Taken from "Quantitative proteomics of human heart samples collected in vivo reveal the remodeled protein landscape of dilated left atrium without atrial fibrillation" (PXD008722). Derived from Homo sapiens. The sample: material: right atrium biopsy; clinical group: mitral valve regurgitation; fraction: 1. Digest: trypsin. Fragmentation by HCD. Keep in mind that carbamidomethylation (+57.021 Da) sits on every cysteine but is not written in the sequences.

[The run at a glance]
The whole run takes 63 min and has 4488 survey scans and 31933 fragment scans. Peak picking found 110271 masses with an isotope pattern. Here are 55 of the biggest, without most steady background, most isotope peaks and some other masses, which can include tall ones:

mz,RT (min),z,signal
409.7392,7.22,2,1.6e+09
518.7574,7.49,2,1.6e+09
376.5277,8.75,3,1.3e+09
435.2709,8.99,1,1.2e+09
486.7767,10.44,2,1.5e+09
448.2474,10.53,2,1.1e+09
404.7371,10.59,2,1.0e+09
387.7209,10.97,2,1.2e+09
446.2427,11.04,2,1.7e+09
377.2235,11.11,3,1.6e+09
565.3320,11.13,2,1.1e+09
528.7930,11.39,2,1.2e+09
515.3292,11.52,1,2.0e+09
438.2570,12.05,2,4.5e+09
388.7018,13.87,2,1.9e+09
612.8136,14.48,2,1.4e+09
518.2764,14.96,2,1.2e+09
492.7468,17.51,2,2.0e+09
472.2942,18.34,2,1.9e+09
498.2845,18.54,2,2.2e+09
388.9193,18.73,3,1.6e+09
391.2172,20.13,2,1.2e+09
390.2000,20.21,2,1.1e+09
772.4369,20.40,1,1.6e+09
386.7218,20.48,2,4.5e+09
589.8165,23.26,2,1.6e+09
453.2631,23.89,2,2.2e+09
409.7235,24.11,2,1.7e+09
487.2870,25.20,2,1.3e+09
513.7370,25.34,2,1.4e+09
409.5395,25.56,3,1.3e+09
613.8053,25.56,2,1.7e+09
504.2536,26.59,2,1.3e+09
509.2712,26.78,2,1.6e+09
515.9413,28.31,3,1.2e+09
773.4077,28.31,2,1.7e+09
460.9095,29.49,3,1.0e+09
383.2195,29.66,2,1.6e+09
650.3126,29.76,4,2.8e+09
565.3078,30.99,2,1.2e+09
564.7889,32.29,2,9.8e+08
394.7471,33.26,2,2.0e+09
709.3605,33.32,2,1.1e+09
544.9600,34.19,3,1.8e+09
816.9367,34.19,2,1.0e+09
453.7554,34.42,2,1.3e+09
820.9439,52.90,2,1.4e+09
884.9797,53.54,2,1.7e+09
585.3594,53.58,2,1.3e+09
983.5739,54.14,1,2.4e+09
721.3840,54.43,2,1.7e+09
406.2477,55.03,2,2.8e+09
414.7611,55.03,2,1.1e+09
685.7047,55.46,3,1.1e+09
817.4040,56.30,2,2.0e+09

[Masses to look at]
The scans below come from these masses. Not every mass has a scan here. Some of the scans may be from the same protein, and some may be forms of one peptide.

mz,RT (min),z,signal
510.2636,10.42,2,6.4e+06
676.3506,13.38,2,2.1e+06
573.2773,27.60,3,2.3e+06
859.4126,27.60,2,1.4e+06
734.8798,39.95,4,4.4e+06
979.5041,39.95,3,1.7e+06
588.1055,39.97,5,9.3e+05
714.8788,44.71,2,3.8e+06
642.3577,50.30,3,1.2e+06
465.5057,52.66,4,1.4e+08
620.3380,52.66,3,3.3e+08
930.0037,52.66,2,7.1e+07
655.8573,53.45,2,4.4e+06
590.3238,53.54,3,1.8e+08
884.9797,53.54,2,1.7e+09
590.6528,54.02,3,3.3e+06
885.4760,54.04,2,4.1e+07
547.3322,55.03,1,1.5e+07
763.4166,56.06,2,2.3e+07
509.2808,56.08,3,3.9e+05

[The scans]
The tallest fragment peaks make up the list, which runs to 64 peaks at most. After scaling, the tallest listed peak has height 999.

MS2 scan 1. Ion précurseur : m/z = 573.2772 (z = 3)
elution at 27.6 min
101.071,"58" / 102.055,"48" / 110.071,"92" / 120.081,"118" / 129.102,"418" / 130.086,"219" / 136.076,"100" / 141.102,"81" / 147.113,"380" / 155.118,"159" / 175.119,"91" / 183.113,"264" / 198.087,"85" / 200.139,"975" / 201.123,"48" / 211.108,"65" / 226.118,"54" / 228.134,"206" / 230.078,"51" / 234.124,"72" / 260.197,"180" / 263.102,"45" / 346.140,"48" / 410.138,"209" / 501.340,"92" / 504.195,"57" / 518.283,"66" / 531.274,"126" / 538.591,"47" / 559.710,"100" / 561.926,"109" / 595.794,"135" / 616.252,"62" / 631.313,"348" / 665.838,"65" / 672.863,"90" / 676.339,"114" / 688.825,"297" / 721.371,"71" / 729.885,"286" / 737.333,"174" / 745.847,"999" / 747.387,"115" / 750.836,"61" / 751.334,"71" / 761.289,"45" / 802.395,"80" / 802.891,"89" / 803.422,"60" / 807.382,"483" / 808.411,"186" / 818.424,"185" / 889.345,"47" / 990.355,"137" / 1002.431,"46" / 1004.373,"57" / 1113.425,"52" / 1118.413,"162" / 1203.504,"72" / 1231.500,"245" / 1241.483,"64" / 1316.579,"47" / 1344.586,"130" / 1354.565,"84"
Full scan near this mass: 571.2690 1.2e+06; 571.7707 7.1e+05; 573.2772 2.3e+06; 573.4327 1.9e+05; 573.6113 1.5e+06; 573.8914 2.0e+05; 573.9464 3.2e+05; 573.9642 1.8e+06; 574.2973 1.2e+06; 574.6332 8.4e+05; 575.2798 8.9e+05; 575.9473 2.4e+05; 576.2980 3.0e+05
Possible identities:
#1 NLNDAEERCDQLIK: very strong
Assignments:
- immonium Q, 101.071
- immonium E, 102.055
- y1-H2O, 129.102
- y1-NH3, 130.086
- y1, 147.113
- a2, 200.139
- b2-NH3, 211.108
- b2, 228.134
- int ND, 230.078
- y2, 260.197
- y4, 501.340
- y8^2, 531.274
- y9^2, 595.794
- y10^2, 631.313
- y11^2, 688.825
- y12-NH3^2, 737.333
- y12^2, 745.847
- y13^2, 802.395
- y13^2 13C, 802.891

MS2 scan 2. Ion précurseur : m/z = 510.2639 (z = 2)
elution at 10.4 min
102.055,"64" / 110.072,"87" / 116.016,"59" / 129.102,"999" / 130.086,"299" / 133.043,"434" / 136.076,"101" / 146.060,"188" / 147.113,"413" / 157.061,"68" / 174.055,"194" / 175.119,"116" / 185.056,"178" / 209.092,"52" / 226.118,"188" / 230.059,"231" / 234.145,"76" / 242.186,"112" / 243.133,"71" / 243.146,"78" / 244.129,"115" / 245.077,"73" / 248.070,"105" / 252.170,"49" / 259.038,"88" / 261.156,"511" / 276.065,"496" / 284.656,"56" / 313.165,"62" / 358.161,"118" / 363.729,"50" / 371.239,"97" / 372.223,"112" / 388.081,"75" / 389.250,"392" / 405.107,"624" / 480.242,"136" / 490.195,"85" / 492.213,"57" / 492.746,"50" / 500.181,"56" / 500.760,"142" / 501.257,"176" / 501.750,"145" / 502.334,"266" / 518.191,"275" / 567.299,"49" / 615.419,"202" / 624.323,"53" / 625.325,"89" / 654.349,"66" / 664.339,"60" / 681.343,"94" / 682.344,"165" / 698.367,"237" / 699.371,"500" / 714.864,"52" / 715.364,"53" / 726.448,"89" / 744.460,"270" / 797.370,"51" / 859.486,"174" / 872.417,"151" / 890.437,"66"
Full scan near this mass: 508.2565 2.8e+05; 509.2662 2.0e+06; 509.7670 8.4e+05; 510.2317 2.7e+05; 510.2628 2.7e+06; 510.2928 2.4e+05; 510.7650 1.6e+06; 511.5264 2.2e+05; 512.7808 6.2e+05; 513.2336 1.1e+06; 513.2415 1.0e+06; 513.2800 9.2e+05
Possible identities:
#1 CDQ[Deamidated]LIKNK: very strong
Assignments:
- y1-H2O, 129.102
- y1-NH3, 130.086
- a1, 133.043
- y1, 147.113
- int IK, 242.186
- int Q[Deamidated]L, 243.133
- y2-H2O, 243.146
- y2-NH3, 244.129
- int DQ[Deamidated], 245.077
- a2, 248.070
- y2, 261.156
- b2, 276.065
- int DQ[Deamidated]L, 358.161
- y3-H2O, 371.239
- y3-NH3, 372.223
- b3-NH3, 388.081
- y3, 389.250
- b3, 405.107
- a4, 490.195
- b4-H2O, 500.181
- parent-H2O^2, 501.257
- parent-NH3^2, 501.750
- y4, 502.334
- b4, 518.191
- y5, 615.419
- y6, 744.460
- y7, 859.486

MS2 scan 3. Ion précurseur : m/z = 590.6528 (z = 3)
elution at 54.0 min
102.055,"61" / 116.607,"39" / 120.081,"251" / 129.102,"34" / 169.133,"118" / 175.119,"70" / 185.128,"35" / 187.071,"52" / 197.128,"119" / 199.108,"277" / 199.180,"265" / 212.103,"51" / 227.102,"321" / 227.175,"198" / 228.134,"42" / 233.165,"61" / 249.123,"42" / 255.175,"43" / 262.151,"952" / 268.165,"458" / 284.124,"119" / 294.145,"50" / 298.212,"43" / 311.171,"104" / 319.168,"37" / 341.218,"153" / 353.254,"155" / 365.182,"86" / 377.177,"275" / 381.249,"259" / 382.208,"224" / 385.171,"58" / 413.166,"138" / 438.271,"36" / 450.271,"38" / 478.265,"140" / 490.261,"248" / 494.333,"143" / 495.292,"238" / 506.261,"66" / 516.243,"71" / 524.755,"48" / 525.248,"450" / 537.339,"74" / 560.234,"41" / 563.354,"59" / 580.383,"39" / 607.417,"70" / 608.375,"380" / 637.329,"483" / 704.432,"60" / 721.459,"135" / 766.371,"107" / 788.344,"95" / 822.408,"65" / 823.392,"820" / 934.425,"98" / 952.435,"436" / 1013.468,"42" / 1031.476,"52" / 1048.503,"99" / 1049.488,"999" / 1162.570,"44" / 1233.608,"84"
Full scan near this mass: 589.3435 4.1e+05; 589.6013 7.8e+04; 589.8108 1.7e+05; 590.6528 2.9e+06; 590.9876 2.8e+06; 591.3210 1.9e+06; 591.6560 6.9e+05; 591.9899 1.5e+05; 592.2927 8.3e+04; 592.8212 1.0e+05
Possible identities:
#1 ILNPVAIPEGQ[Deamidated]FIDSR: very strong
Assignments:
- immonium E, 102.055
- immonium F, 120.081
- int PV-CO, 169.133
- y1, 175.119
- int AI, 185.128
- int EG, 187.071
- int PV, 197.128
- int PE-CO, 199.108
- a2, 199.180
- int NP, 212.103
- int PE, 227.102
- b2, 227.175
- int LN, 228.134
- y2, 262.151
- int PVA, 268.165
- int PEG, 284.124
- int NPV, 311.171
- y5^2, 319.168
- b3, 341.218
- y3, 377.177
- int PVAI, 381.249
- int NPVA, 382.208
- int PEGQ[Deamidated], 413.166
- b4, 438.271
- y4, 490.261
- y9-H2O^2, 516.243
- y9^2, 525.248
- b5, 537.339
- int PEGQ[Deamidated]F, 560.234
- a6, 580.383
- b6, 608.375
- y5, 637.329
- b7-NH3, 704.432
- b7, 721.459
- y6, 766.371
- y7, 823.392
- y8-H2O, 934.425
- y8, 952.435
- y9-H2O, 1031.476
- y9, 1049.488
- y10, 1162.570
- y11, 1233.608

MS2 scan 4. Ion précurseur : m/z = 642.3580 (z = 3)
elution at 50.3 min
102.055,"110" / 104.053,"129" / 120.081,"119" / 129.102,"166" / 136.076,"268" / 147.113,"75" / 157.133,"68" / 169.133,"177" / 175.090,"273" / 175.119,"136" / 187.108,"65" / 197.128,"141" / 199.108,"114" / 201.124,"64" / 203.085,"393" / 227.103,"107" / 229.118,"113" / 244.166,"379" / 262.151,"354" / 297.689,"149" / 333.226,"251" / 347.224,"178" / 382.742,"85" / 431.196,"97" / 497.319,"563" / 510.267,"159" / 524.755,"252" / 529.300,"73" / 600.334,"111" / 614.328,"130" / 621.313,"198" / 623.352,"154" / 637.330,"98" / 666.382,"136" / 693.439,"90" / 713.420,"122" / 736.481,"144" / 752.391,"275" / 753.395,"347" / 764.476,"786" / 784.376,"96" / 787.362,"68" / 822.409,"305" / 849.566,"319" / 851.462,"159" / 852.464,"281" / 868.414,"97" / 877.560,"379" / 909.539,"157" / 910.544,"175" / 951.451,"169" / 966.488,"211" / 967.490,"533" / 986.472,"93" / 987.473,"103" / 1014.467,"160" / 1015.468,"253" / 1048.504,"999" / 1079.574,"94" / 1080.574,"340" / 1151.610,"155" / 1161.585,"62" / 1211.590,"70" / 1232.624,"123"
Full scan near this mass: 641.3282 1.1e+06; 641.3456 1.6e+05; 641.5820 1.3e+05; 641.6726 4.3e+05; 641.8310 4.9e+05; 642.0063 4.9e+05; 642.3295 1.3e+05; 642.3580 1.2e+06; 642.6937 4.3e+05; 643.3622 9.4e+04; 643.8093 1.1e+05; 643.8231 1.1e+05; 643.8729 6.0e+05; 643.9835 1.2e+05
Against scan 3, the neutral mass is about 155.12 Da heavier. Shared peaks include that scan's y1, y2 and y5.
Possible identities:
#1 RILNPVAIPEGQFIDSR: very strong
Assignments:
- immonium E, 102.055
- immonium F, 120.081
- y1, 175.119
- y2, 262.151
- b5^2, 297.689
- b6^2, 347.224
- b7^2, 382.742
- b4, 497.319
- y9^2, 524.755
- y5, 637.330
- b6, 693.439
- a7, 736.481
- b7, 764.476
- y7, 822.409
- a8, 849.566
- b8, 877.560
- y8, 951.451
- y9, 1048.504
- y10, 1161.585
- y11, 1232.624

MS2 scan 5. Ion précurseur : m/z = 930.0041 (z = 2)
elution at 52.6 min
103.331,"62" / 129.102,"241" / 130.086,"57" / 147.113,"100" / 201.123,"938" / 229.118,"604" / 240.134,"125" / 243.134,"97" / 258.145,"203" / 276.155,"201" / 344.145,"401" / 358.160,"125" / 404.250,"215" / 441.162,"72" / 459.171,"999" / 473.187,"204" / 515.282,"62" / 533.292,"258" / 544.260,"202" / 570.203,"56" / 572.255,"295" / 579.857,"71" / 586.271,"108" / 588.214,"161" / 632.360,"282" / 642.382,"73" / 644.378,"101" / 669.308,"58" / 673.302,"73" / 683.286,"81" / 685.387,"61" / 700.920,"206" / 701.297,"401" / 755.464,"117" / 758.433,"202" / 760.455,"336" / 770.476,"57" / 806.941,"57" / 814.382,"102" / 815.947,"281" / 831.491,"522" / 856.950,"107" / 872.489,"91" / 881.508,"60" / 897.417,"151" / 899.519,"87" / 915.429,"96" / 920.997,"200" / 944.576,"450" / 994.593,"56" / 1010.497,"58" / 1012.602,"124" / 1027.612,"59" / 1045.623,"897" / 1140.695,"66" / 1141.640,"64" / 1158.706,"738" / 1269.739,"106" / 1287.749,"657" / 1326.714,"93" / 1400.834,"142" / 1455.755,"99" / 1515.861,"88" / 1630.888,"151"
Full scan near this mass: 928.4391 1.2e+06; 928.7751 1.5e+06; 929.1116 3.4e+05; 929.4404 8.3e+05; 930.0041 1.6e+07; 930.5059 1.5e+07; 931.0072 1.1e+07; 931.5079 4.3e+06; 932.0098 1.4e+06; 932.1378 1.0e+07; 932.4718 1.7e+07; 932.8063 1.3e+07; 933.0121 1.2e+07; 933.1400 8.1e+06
Possible identities:
#1 DIDDLELTLAKVEKEK: very strong
Assignments:
- y1-H2O, 129.102
- y1-NH3, 130.086
- y1, 147.113
- a2, 201.123
- b2, 229.118
- int LE, 243.134
- y2-H2O, 258.145
- y2, 276.155
- b3, 344.145
- int DLE, 358.160
- y3, 404.250
- b4-H2O, 441.162
- b4, 459.171
- int DDLE, 473.187
- y4-H2O, 515.282
- y4, 533.292
- a5, 544.260
- b5, 572.255
- y10^2, 579.857
- y5, 632.360
- y11^2, 644.378
- a6, 673.302
- b6-H2O, 683.286
- y12^2, 700.920
- b6, 701.297
- y13^2, 758.433
- y6, 760.455
- y14-H2O^2, 806.941
- b7, 814.382
- y14^2, 815.947
- y7, 831.491
- b15^2, 856.950
- y15^2, 872.489
- b8-H2O, 897.417
- b8, 915.429
- parent-H2O^2, 920.997
- y8, 944.576
- b9-H2O, 1010.497
- y9-H2O, 1027.612
- y9, 1045.623
- y10-H2O, 1140.695
- y10, 1158.706
- y11-H2O, 1269.739
- y11, 1287.749
- b12, 1326.714
- y12, 1400.834
- b13, 1455.755
- y13, 1515.861
- y14, 1630.888

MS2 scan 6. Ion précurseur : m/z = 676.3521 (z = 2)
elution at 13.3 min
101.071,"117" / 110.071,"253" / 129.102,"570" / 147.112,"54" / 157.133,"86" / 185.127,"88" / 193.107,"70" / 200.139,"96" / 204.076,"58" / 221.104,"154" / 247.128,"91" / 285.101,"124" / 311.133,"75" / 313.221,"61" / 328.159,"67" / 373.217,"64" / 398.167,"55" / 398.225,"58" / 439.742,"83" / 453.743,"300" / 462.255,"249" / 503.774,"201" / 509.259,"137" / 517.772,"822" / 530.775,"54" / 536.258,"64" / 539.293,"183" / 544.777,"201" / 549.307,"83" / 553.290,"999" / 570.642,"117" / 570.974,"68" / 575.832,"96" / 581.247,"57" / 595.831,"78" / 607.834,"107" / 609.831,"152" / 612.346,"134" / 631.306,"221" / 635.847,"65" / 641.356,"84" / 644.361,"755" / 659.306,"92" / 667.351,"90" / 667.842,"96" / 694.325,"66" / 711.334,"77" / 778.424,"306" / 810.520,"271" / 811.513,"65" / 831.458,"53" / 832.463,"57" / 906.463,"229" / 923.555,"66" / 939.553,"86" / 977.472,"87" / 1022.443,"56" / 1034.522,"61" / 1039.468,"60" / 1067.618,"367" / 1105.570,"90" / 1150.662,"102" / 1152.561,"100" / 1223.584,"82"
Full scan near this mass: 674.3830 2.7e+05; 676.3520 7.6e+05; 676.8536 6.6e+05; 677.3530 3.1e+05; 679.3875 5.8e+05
Possible identities:
#1 KALQEAHQQALD: very strong
Assignments:
- immonium Q, 101.071
- immonium H, 110.071
- int AL-CO, 157.133
- int AL, 185.127
- b2, 200.139
- y2, 247.128
- b3, 313.221
- int QQA, 328.159
- b8^2, 453.743
- b9-NH3^2, 509.259
- b9^2, 517.772
- b10-NH3^2, 544.777
- b10^2, 553.290
- b11^2, 609.831
- b6, 641.356
- parent-H2O^2, 667.351
- parent-NH3^2, 667.842
- y6-NH3, 694.325
- y6, 711.334
- b7, 778.424
- b8, 906.463
- y9-NH3, 1022.443
- b9, 1034.522
- y9, 1039.468
- b10, 1105.570
- y10, 1152.561
- y11, 1223.584

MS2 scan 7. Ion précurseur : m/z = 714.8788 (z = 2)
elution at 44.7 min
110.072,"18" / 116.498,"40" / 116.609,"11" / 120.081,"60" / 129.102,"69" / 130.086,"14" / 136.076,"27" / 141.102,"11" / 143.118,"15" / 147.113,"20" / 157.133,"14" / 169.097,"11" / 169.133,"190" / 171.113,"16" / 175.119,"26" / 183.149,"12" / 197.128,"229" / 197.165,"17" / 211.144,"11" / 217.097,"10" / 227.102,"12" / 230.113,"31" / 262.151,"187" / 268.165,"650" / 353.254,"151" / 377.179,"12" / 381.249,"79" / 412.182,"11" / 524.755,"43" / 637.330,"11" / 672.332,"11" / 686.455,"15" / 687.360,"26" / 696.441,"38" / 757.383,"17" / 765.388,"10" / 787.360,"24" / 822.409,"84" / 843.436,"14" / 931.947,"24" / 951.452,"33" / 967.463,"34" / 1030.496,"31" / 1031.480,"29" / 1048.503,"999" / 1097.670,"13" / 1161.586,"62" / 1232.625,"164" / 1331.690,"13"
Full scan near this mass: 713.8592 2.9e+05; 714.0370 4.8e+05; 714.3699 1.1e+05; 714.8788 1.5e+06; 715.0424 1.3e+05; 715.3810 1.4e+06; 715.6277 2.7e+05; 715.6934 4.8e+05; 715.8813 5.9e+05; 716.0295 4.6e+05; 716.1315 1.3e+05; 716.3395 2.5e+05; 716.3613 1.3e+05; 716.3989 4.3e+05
Against scan 4, this peptide measures about 496.31 Da lighter. Shared peaks include scan 4's y2, y5, y7, y8, y9, y9^2, y10 and y11. Moved by the same mass: scan 4's b6 to 197.128 (b2 here), b7 to 268.165 (b3 here), b8 to 381.249 (b4 here).
Possible identities:
#1 PVAIPEGQFIDSR: very strong
Assignments:
- immonium F, 120.081
- int VA-CO, 143.118
- a2, 169.133
- int VA, 171.113
- y1, 175.119
- int IP-CO, 183.149
- b2, 197.128
- int IP, 211.144
- int PE, 227.102
- y2, 262.151
- b3, 268.165
- a4, 353.254
- y3, 377.179
- b4, 381.249
- int PEGQ, 412.182
- y9^2, 524.755
- y5, 637.330
- int PEGQFI, 672.332
- y6, 765.388
- y7, 822.409
- y8, 951.452
- y9-H2O, 1030.496
- y9-NH3, 1031.480
- y9, 1048.503
- y10, 1161.586
- y11, 1232.625
- y12, 1331.690

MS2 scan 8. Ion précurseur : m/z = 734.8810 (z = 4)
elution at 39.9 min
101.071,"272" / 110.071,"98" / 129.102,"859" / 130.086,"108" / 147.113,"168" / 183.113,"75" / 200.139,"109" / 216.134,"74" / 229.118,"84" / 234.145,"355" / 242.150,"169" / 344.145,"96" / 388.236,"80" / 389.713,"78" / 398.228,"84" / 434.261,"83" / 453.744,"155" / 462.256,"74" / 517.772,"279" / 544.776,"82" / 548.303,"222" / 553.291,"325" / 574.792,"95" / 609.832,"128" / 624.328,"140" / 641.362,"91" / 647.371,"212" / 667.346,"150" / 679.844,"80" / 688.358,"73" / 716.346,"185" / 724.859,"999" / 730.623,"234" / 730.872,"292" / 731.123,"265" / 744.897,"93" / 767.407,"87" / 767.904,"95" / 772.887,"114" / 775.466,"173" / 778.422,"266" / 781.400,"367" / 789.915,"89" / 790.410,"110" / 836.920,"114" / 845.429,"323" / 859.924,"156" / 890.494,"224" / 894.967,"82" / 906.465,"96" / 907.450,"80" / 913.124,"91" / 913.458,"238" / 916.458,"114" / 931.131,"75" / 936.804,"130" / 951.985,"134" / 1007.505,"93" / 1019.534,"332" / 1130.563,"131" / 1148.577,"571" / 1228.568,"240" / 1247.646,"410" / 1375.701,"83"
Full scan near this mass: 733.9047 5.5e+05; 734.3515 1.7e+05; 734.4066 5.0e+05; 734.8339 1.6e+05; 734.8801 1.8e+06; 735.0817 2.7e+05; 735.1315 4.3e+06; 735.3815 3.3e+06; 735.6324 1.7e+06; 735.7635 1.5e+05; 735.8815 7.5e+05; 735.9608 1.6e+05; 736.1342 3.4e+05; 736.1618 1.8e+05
Compared with scan 6, this peptide measures about 1584.81 Da heavier. Recurring here: that scan's b2, b6, b7, b8^2, b9^2, b10^2 and b11^2.
Possible identities:
#1 KALQEAHQQALDDLQVEEDKVNSLSK: very strong
Assignments:
- immonium Q, 101.071
- immonium H, 110.071
- y1-H2O, 129.102
- y1-NH3, 130.086
- y1, 147.113
- b2-NH3, 183.113
- b2, 200.139
- y2-H2O, 216.134
- int LD, 229.118
- y2, 234.145
- int LQ, 242.150
- int LDD, 344.145
- y7^2, 388.236
- b7^2, 389.713
- y4, 434.261
- b8^2, 453.744
- b9^2, 517.772
- b10-NH3^2, 544.776
- y5, 548.303
- b10^2, 553.291
- y10^2, 574.792
- b11^2, 609.832
- y11^2, 624.328
- b6, 641.362
- y6, 647.371
- b12^2, 667.346
- y12-NH3^2, 679.844
- y12^2, 688.358
- b13-NH3^2, 716.346
- b13^2, 724.859
- parent-NH3^4, 730.623
- parent-NH3^4 13C, 730.872
- parent-NH3^4 13C2, 731.123
- y13^2, 744.897
- b14-NH3^2, 772.887
- y7, 775.466
- b7, 778.422
- b14^2, 781.400
- b15-NH3^2, 836.920
- b15^2, 845.429
- y15^2, 859.924
- y8, 890.494
- b16^2, 894.967
- y24^3, 913.124
- y24^3 13C, 913.458
- y16^2, 916.458
- y25^3, 936.804
- y17^2, 951.985
- y18-NH3^2, 1007.505
- y9, 1019.534
- y10-H2O, 1130.563
- y10, 1148.577
- y11, 1247.646
- y12, 1375.701

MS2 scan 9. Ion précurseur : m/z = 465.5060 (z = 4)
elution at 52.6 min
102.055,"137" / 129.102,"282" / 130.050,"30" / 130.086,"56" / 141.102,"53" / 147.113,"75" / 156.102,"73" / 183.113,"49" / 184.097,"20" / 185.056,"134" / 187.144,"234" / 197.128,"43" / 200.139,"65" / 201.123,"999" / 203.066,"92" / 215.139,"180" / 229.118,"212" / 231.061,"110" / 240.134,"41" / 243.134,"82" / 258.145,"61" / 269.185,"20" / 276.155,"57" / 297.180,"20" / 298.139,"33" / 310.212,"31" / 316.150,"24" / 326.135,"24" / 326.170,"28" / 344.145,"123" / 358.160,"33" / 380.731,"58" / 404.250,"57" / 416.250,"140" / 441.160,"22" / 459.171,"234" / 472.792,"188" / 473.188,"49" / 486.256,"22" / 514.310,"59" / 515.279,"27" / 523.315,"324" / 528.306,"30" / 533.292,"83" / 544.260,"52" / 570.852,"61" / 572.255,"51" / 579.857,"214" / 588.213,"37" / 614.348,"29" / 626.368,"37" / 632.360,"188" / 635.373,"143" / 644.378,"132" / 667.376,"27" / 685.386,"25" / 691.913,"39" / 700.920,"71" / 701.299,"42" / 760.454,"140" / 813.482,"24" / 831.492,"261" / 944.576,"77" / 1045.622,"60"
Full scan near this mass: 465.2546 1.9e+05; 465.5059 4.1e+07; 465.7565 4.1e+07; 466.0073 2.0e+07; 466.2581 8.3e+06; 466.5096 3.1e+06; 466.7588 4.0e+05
Same neutral mass as scan 5, in a different charge state and at about the same time. Recurring here: that scan's y5, y6, y7, y8, y9, y10^2, y11^2 and y12^2.
Possible identities:
#1 DIDDLELTLAKVEKEK: very strong
Assignments:
- immonium E, 102.055
- y1-H2O, 129.102
- y1-NH3, 130.086
- y1, 147.113
- int LT-CO, 187.144
- int LT-H2O, 197.128
- int AK, 200.139
- a2, 201.123
- int DD-CO, 203.066
- int LT, 215.139
- b2, 229.118
- int DD, 231.061
- int LE, 243.134
- y2-H2O, 258.145
- y2, 276.155
- a3, 316.150
- b3-H2O, 326.135
- b3, 344.145
- int DLE, 358.160
- y6^2, 380.731
- y3, 404.250
- y7^2, 416.250
- b4-H2O, 441.160
- b4, 459.171
- y8^2, 472.792
- int DDLE, 473.188
- int VEKE, 486.256
- y9-H2O^2, 514.310
- y4-H2O, 515.279
- y9^2, 523.315
- y4, 533.292
- a5, 544.260
- y10-H2O^2, 570.852
- b5, 572.255
- y10^2, 579.857
- y5-H2O, 614.348
- y5, 632.360
- y11-H2O^2, 635.373
- y11^2, 644.378
- y12-H2O^2, 691.913
- y12^2, 700.920
- b6, 701.299
- y6, 760.454
- y7-H2O, 813.482
- y7, 831.492
- y8, 944.576
- y9, 1045.622

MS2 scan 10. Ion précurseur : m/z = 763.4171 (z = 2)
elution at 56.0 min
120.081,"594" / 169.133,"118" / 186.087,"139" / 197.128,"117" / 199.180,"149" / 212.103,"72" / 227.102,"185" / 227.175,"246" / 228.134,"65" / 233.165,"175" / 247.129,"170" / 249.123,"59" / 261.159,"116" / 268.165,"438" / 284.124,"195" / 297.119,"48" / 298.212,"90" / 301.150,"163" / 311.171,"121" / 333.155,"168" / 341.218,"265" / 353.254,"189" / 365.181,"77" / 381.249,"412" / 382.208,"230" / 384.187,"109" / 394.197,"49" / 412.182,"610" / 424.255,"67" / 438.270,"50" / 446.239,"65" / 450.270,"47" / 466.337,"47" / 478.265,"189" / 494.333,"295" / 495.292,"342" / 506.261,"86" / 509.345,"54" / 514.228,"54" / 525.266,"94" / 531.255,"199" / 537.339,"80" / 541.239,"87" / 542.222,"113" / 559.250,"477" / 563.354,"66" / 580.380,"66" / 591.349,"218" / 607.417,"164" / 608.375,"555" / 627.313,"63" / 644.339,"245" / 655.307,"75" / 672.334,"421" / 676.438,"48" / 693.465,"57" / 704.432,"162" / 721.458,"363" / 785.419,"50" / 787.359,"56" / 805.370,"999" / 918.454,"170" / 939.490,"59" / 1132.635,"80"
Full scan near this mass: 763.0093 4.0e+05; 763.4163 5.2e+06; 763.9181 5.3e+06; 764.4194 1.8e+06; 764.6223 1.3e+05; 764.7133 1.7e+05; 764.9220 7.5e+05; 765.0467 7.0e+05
Compared with scan 3, this peptide measures about 244.12 Da lighter. Recurring here: that scan's b2, b3, b4, b5, b6 and b7. Moved by the same mass: that scan's y9 to 805.370 (y7 here), y10 to 918.454 (y8 here).
Possible identities:
#1 ILNPVAIPEGQFID: very strong
Assignments:
- immonium F, 120.081
- a2, 199.180
- b2, 227.175
- y2, 247.129
- int PVA, 268.165
- int PEG, 284.124
- int NPV, 311.171
- int GQF, 333.155
- b3, 341.218
- int PVAI, 381.249
- int NPVA, 382.208
- y3, 394.197
- int PEGQ, 412.182
- int LNPV, 424.255
- b4, 438.270
- int GQFI, 446.239
- a5, 509.345
- b5, 537.339
- int PEGQF, 559.250
- a6, 580.380
- b6-NH3, 591.349
- b6, 608.375
- int PEGQFI, 672.334
- a7, 693.465
- b7-NH3, 704.432
- b7, 721.458
- y7-H2O, 787.359
- y7, 805.370
- y8, 918.454
- b11, 1132.635

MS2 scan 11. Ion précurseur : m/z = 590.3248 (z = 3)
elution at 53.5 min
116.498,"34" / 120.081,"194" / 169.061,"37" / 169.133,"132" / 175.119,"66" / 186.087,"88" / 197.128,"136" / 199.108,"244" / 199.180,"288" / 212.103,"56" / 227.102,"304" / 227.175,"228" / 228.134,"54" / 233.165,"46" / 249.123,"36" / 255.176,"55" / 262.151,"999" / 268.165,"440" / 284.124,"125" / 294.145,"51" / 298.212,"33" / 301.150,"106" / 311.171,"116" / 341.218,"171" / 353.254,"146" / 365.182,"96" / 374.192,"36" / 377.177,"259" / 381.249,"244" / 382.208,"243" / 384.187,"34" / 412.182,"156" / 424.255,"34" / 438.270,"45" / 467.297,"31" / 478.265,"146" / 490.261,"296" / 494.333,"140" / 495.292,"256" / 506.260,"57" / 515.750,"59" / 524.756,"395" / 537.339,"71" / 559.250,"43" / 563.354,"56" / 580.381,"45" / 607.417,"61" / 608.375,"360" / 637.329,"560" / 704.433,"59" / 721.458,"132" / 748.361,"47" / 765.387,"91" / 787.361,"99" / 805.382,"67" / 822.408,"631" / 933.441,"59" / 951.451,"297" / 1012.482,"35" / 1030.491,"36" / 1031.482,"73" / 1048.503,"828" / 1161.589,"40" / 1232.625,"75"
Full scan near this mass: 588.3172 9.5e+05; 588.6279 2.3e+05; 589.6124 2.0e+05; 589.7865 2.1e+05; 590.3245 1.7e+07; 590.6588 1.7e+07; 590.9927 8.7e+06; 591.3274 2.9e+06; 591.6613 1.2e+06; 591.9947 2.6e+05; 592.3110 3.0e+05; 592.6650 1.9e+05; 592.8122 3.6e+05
Relative to scan 3, the neutral mass is about 0.98 Da lighter. The peaks in common include that scan's b5, b6, b7, y1, y2, y3, y4 and y5. Shifted by that mass, divided by the ion's charge: scan 3's y6 to 765.387, y7 to 822.408, y8 to 951.451, y9 to 1048.503, y9^2 to 524.756.
Possible identities:
#1 ILNPVAIPEGQFIDSR: very strong
Assignments:
- immonium F, 120.081
- int PV-CO, 169.133
- y1, 175.119
- int GQ, 186.087
- int PV, 197.128
- int PE-CO, 199.108
- a2, 199.180
- int NP, 212.103
- int PE, 227.102
- b2, 227.175
- int LN, 228.134
- y2, 262.151
- int PVA, 268.165
- int PEG, 284.124
- int NPV, 311.171
- b3, 341.218
- y6-H2O^2, 374.192
- y3, 377.177
- int PVAI, 381.249
- int NPVA, 382.208
- int PEGQ, 412.182
- int LNPV, 424.255
- b4, 438.270
- y4, 490.261
- y9-H2O^2, 515.750
- y9^2, 524.756
- b5, 537.339
- int PEGQF, 559.250
- a6, 580.381
- b6, 608.375
- y5, 637.329
- b7-NH3, 704.433
- b7, 721.458
- y6-NH3, 748.361
- y6, 765.387
- y7-NH3, 805.382
- y7, 822.408
- y8-H2O, 933.441
- y8, 951.451
- y9-H2O, 1030.491
- y9-NH3, 1031.482
- y9, 1048.503
- y10, 1161.589
- y11, 1232.625

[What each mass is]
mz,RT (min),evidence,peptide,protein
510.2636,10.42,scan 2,CDQ[Deamidated]LIKNK,MYH6 (or a close relative)
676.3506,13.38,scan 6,KALQEAHQQALD,MYH6 (or a close relative)
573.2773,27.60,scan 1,NLNDAEERCDQLIK,MYH6
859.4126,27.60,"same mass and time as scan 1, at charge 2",NLNDAEERCDQLIK,MYH6
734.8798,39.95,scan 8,KALQEAHQQALDDLQVEEDKVNSLSK,MYH6
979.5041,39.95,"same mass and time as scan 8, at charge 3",KALQEAHQQALDDLQVEEDKVNSLSK,MYH6
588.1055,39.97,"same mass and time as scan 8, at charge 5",KALQEAHQQALDDLQVEEDKVNSLSK,MYH6
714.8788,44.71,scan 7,PVAIPEGQFIDSR,MYH6
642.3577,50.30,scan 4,RILNPVAIPEGQFIDSR,MYH6
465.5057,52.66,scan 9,DIDDLELTLAKVEKEK,MYH6 (or a close relative)
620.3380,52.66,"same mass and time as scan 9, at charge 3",DIDDLELTLAKVEKEK,MYH6 (or a close relative)
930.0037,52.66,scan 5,DIDDLELTLAKVEKEK,MYH6 (or a close relative)
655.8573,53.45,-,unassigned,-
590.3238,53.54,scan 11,ILNPVAIPEGQFIDSR,MYH6
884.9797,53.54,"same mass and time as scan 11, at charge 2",ILNPVAIPEGQFIDSR,MYH6
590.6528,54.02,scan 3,ILNPVAIPEGQ[Deamidated]FIDSR,MYH6
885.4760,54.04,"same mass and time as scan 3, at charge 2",ILNPVAIPEGQ[Deamidated]FIDSR,MYH6
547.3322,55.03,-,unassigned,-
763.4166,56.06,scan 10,ILNPVAIPEGQFID,MYH6
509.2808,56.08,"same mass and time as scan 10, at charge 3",ILNPVAIPEGQFID,MYH6

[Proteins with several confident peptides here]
- Scans 1, 2, 3, 4, 5, 6, 7, 8, 9, 10 and 11: 9 peptides of Myosin-6 (MYH6, P13533). These scans cover residues 725-741, 899-914, 955-970 and 999-1024 of its 1939 residues. 3 of the peptides could also come from a close relative.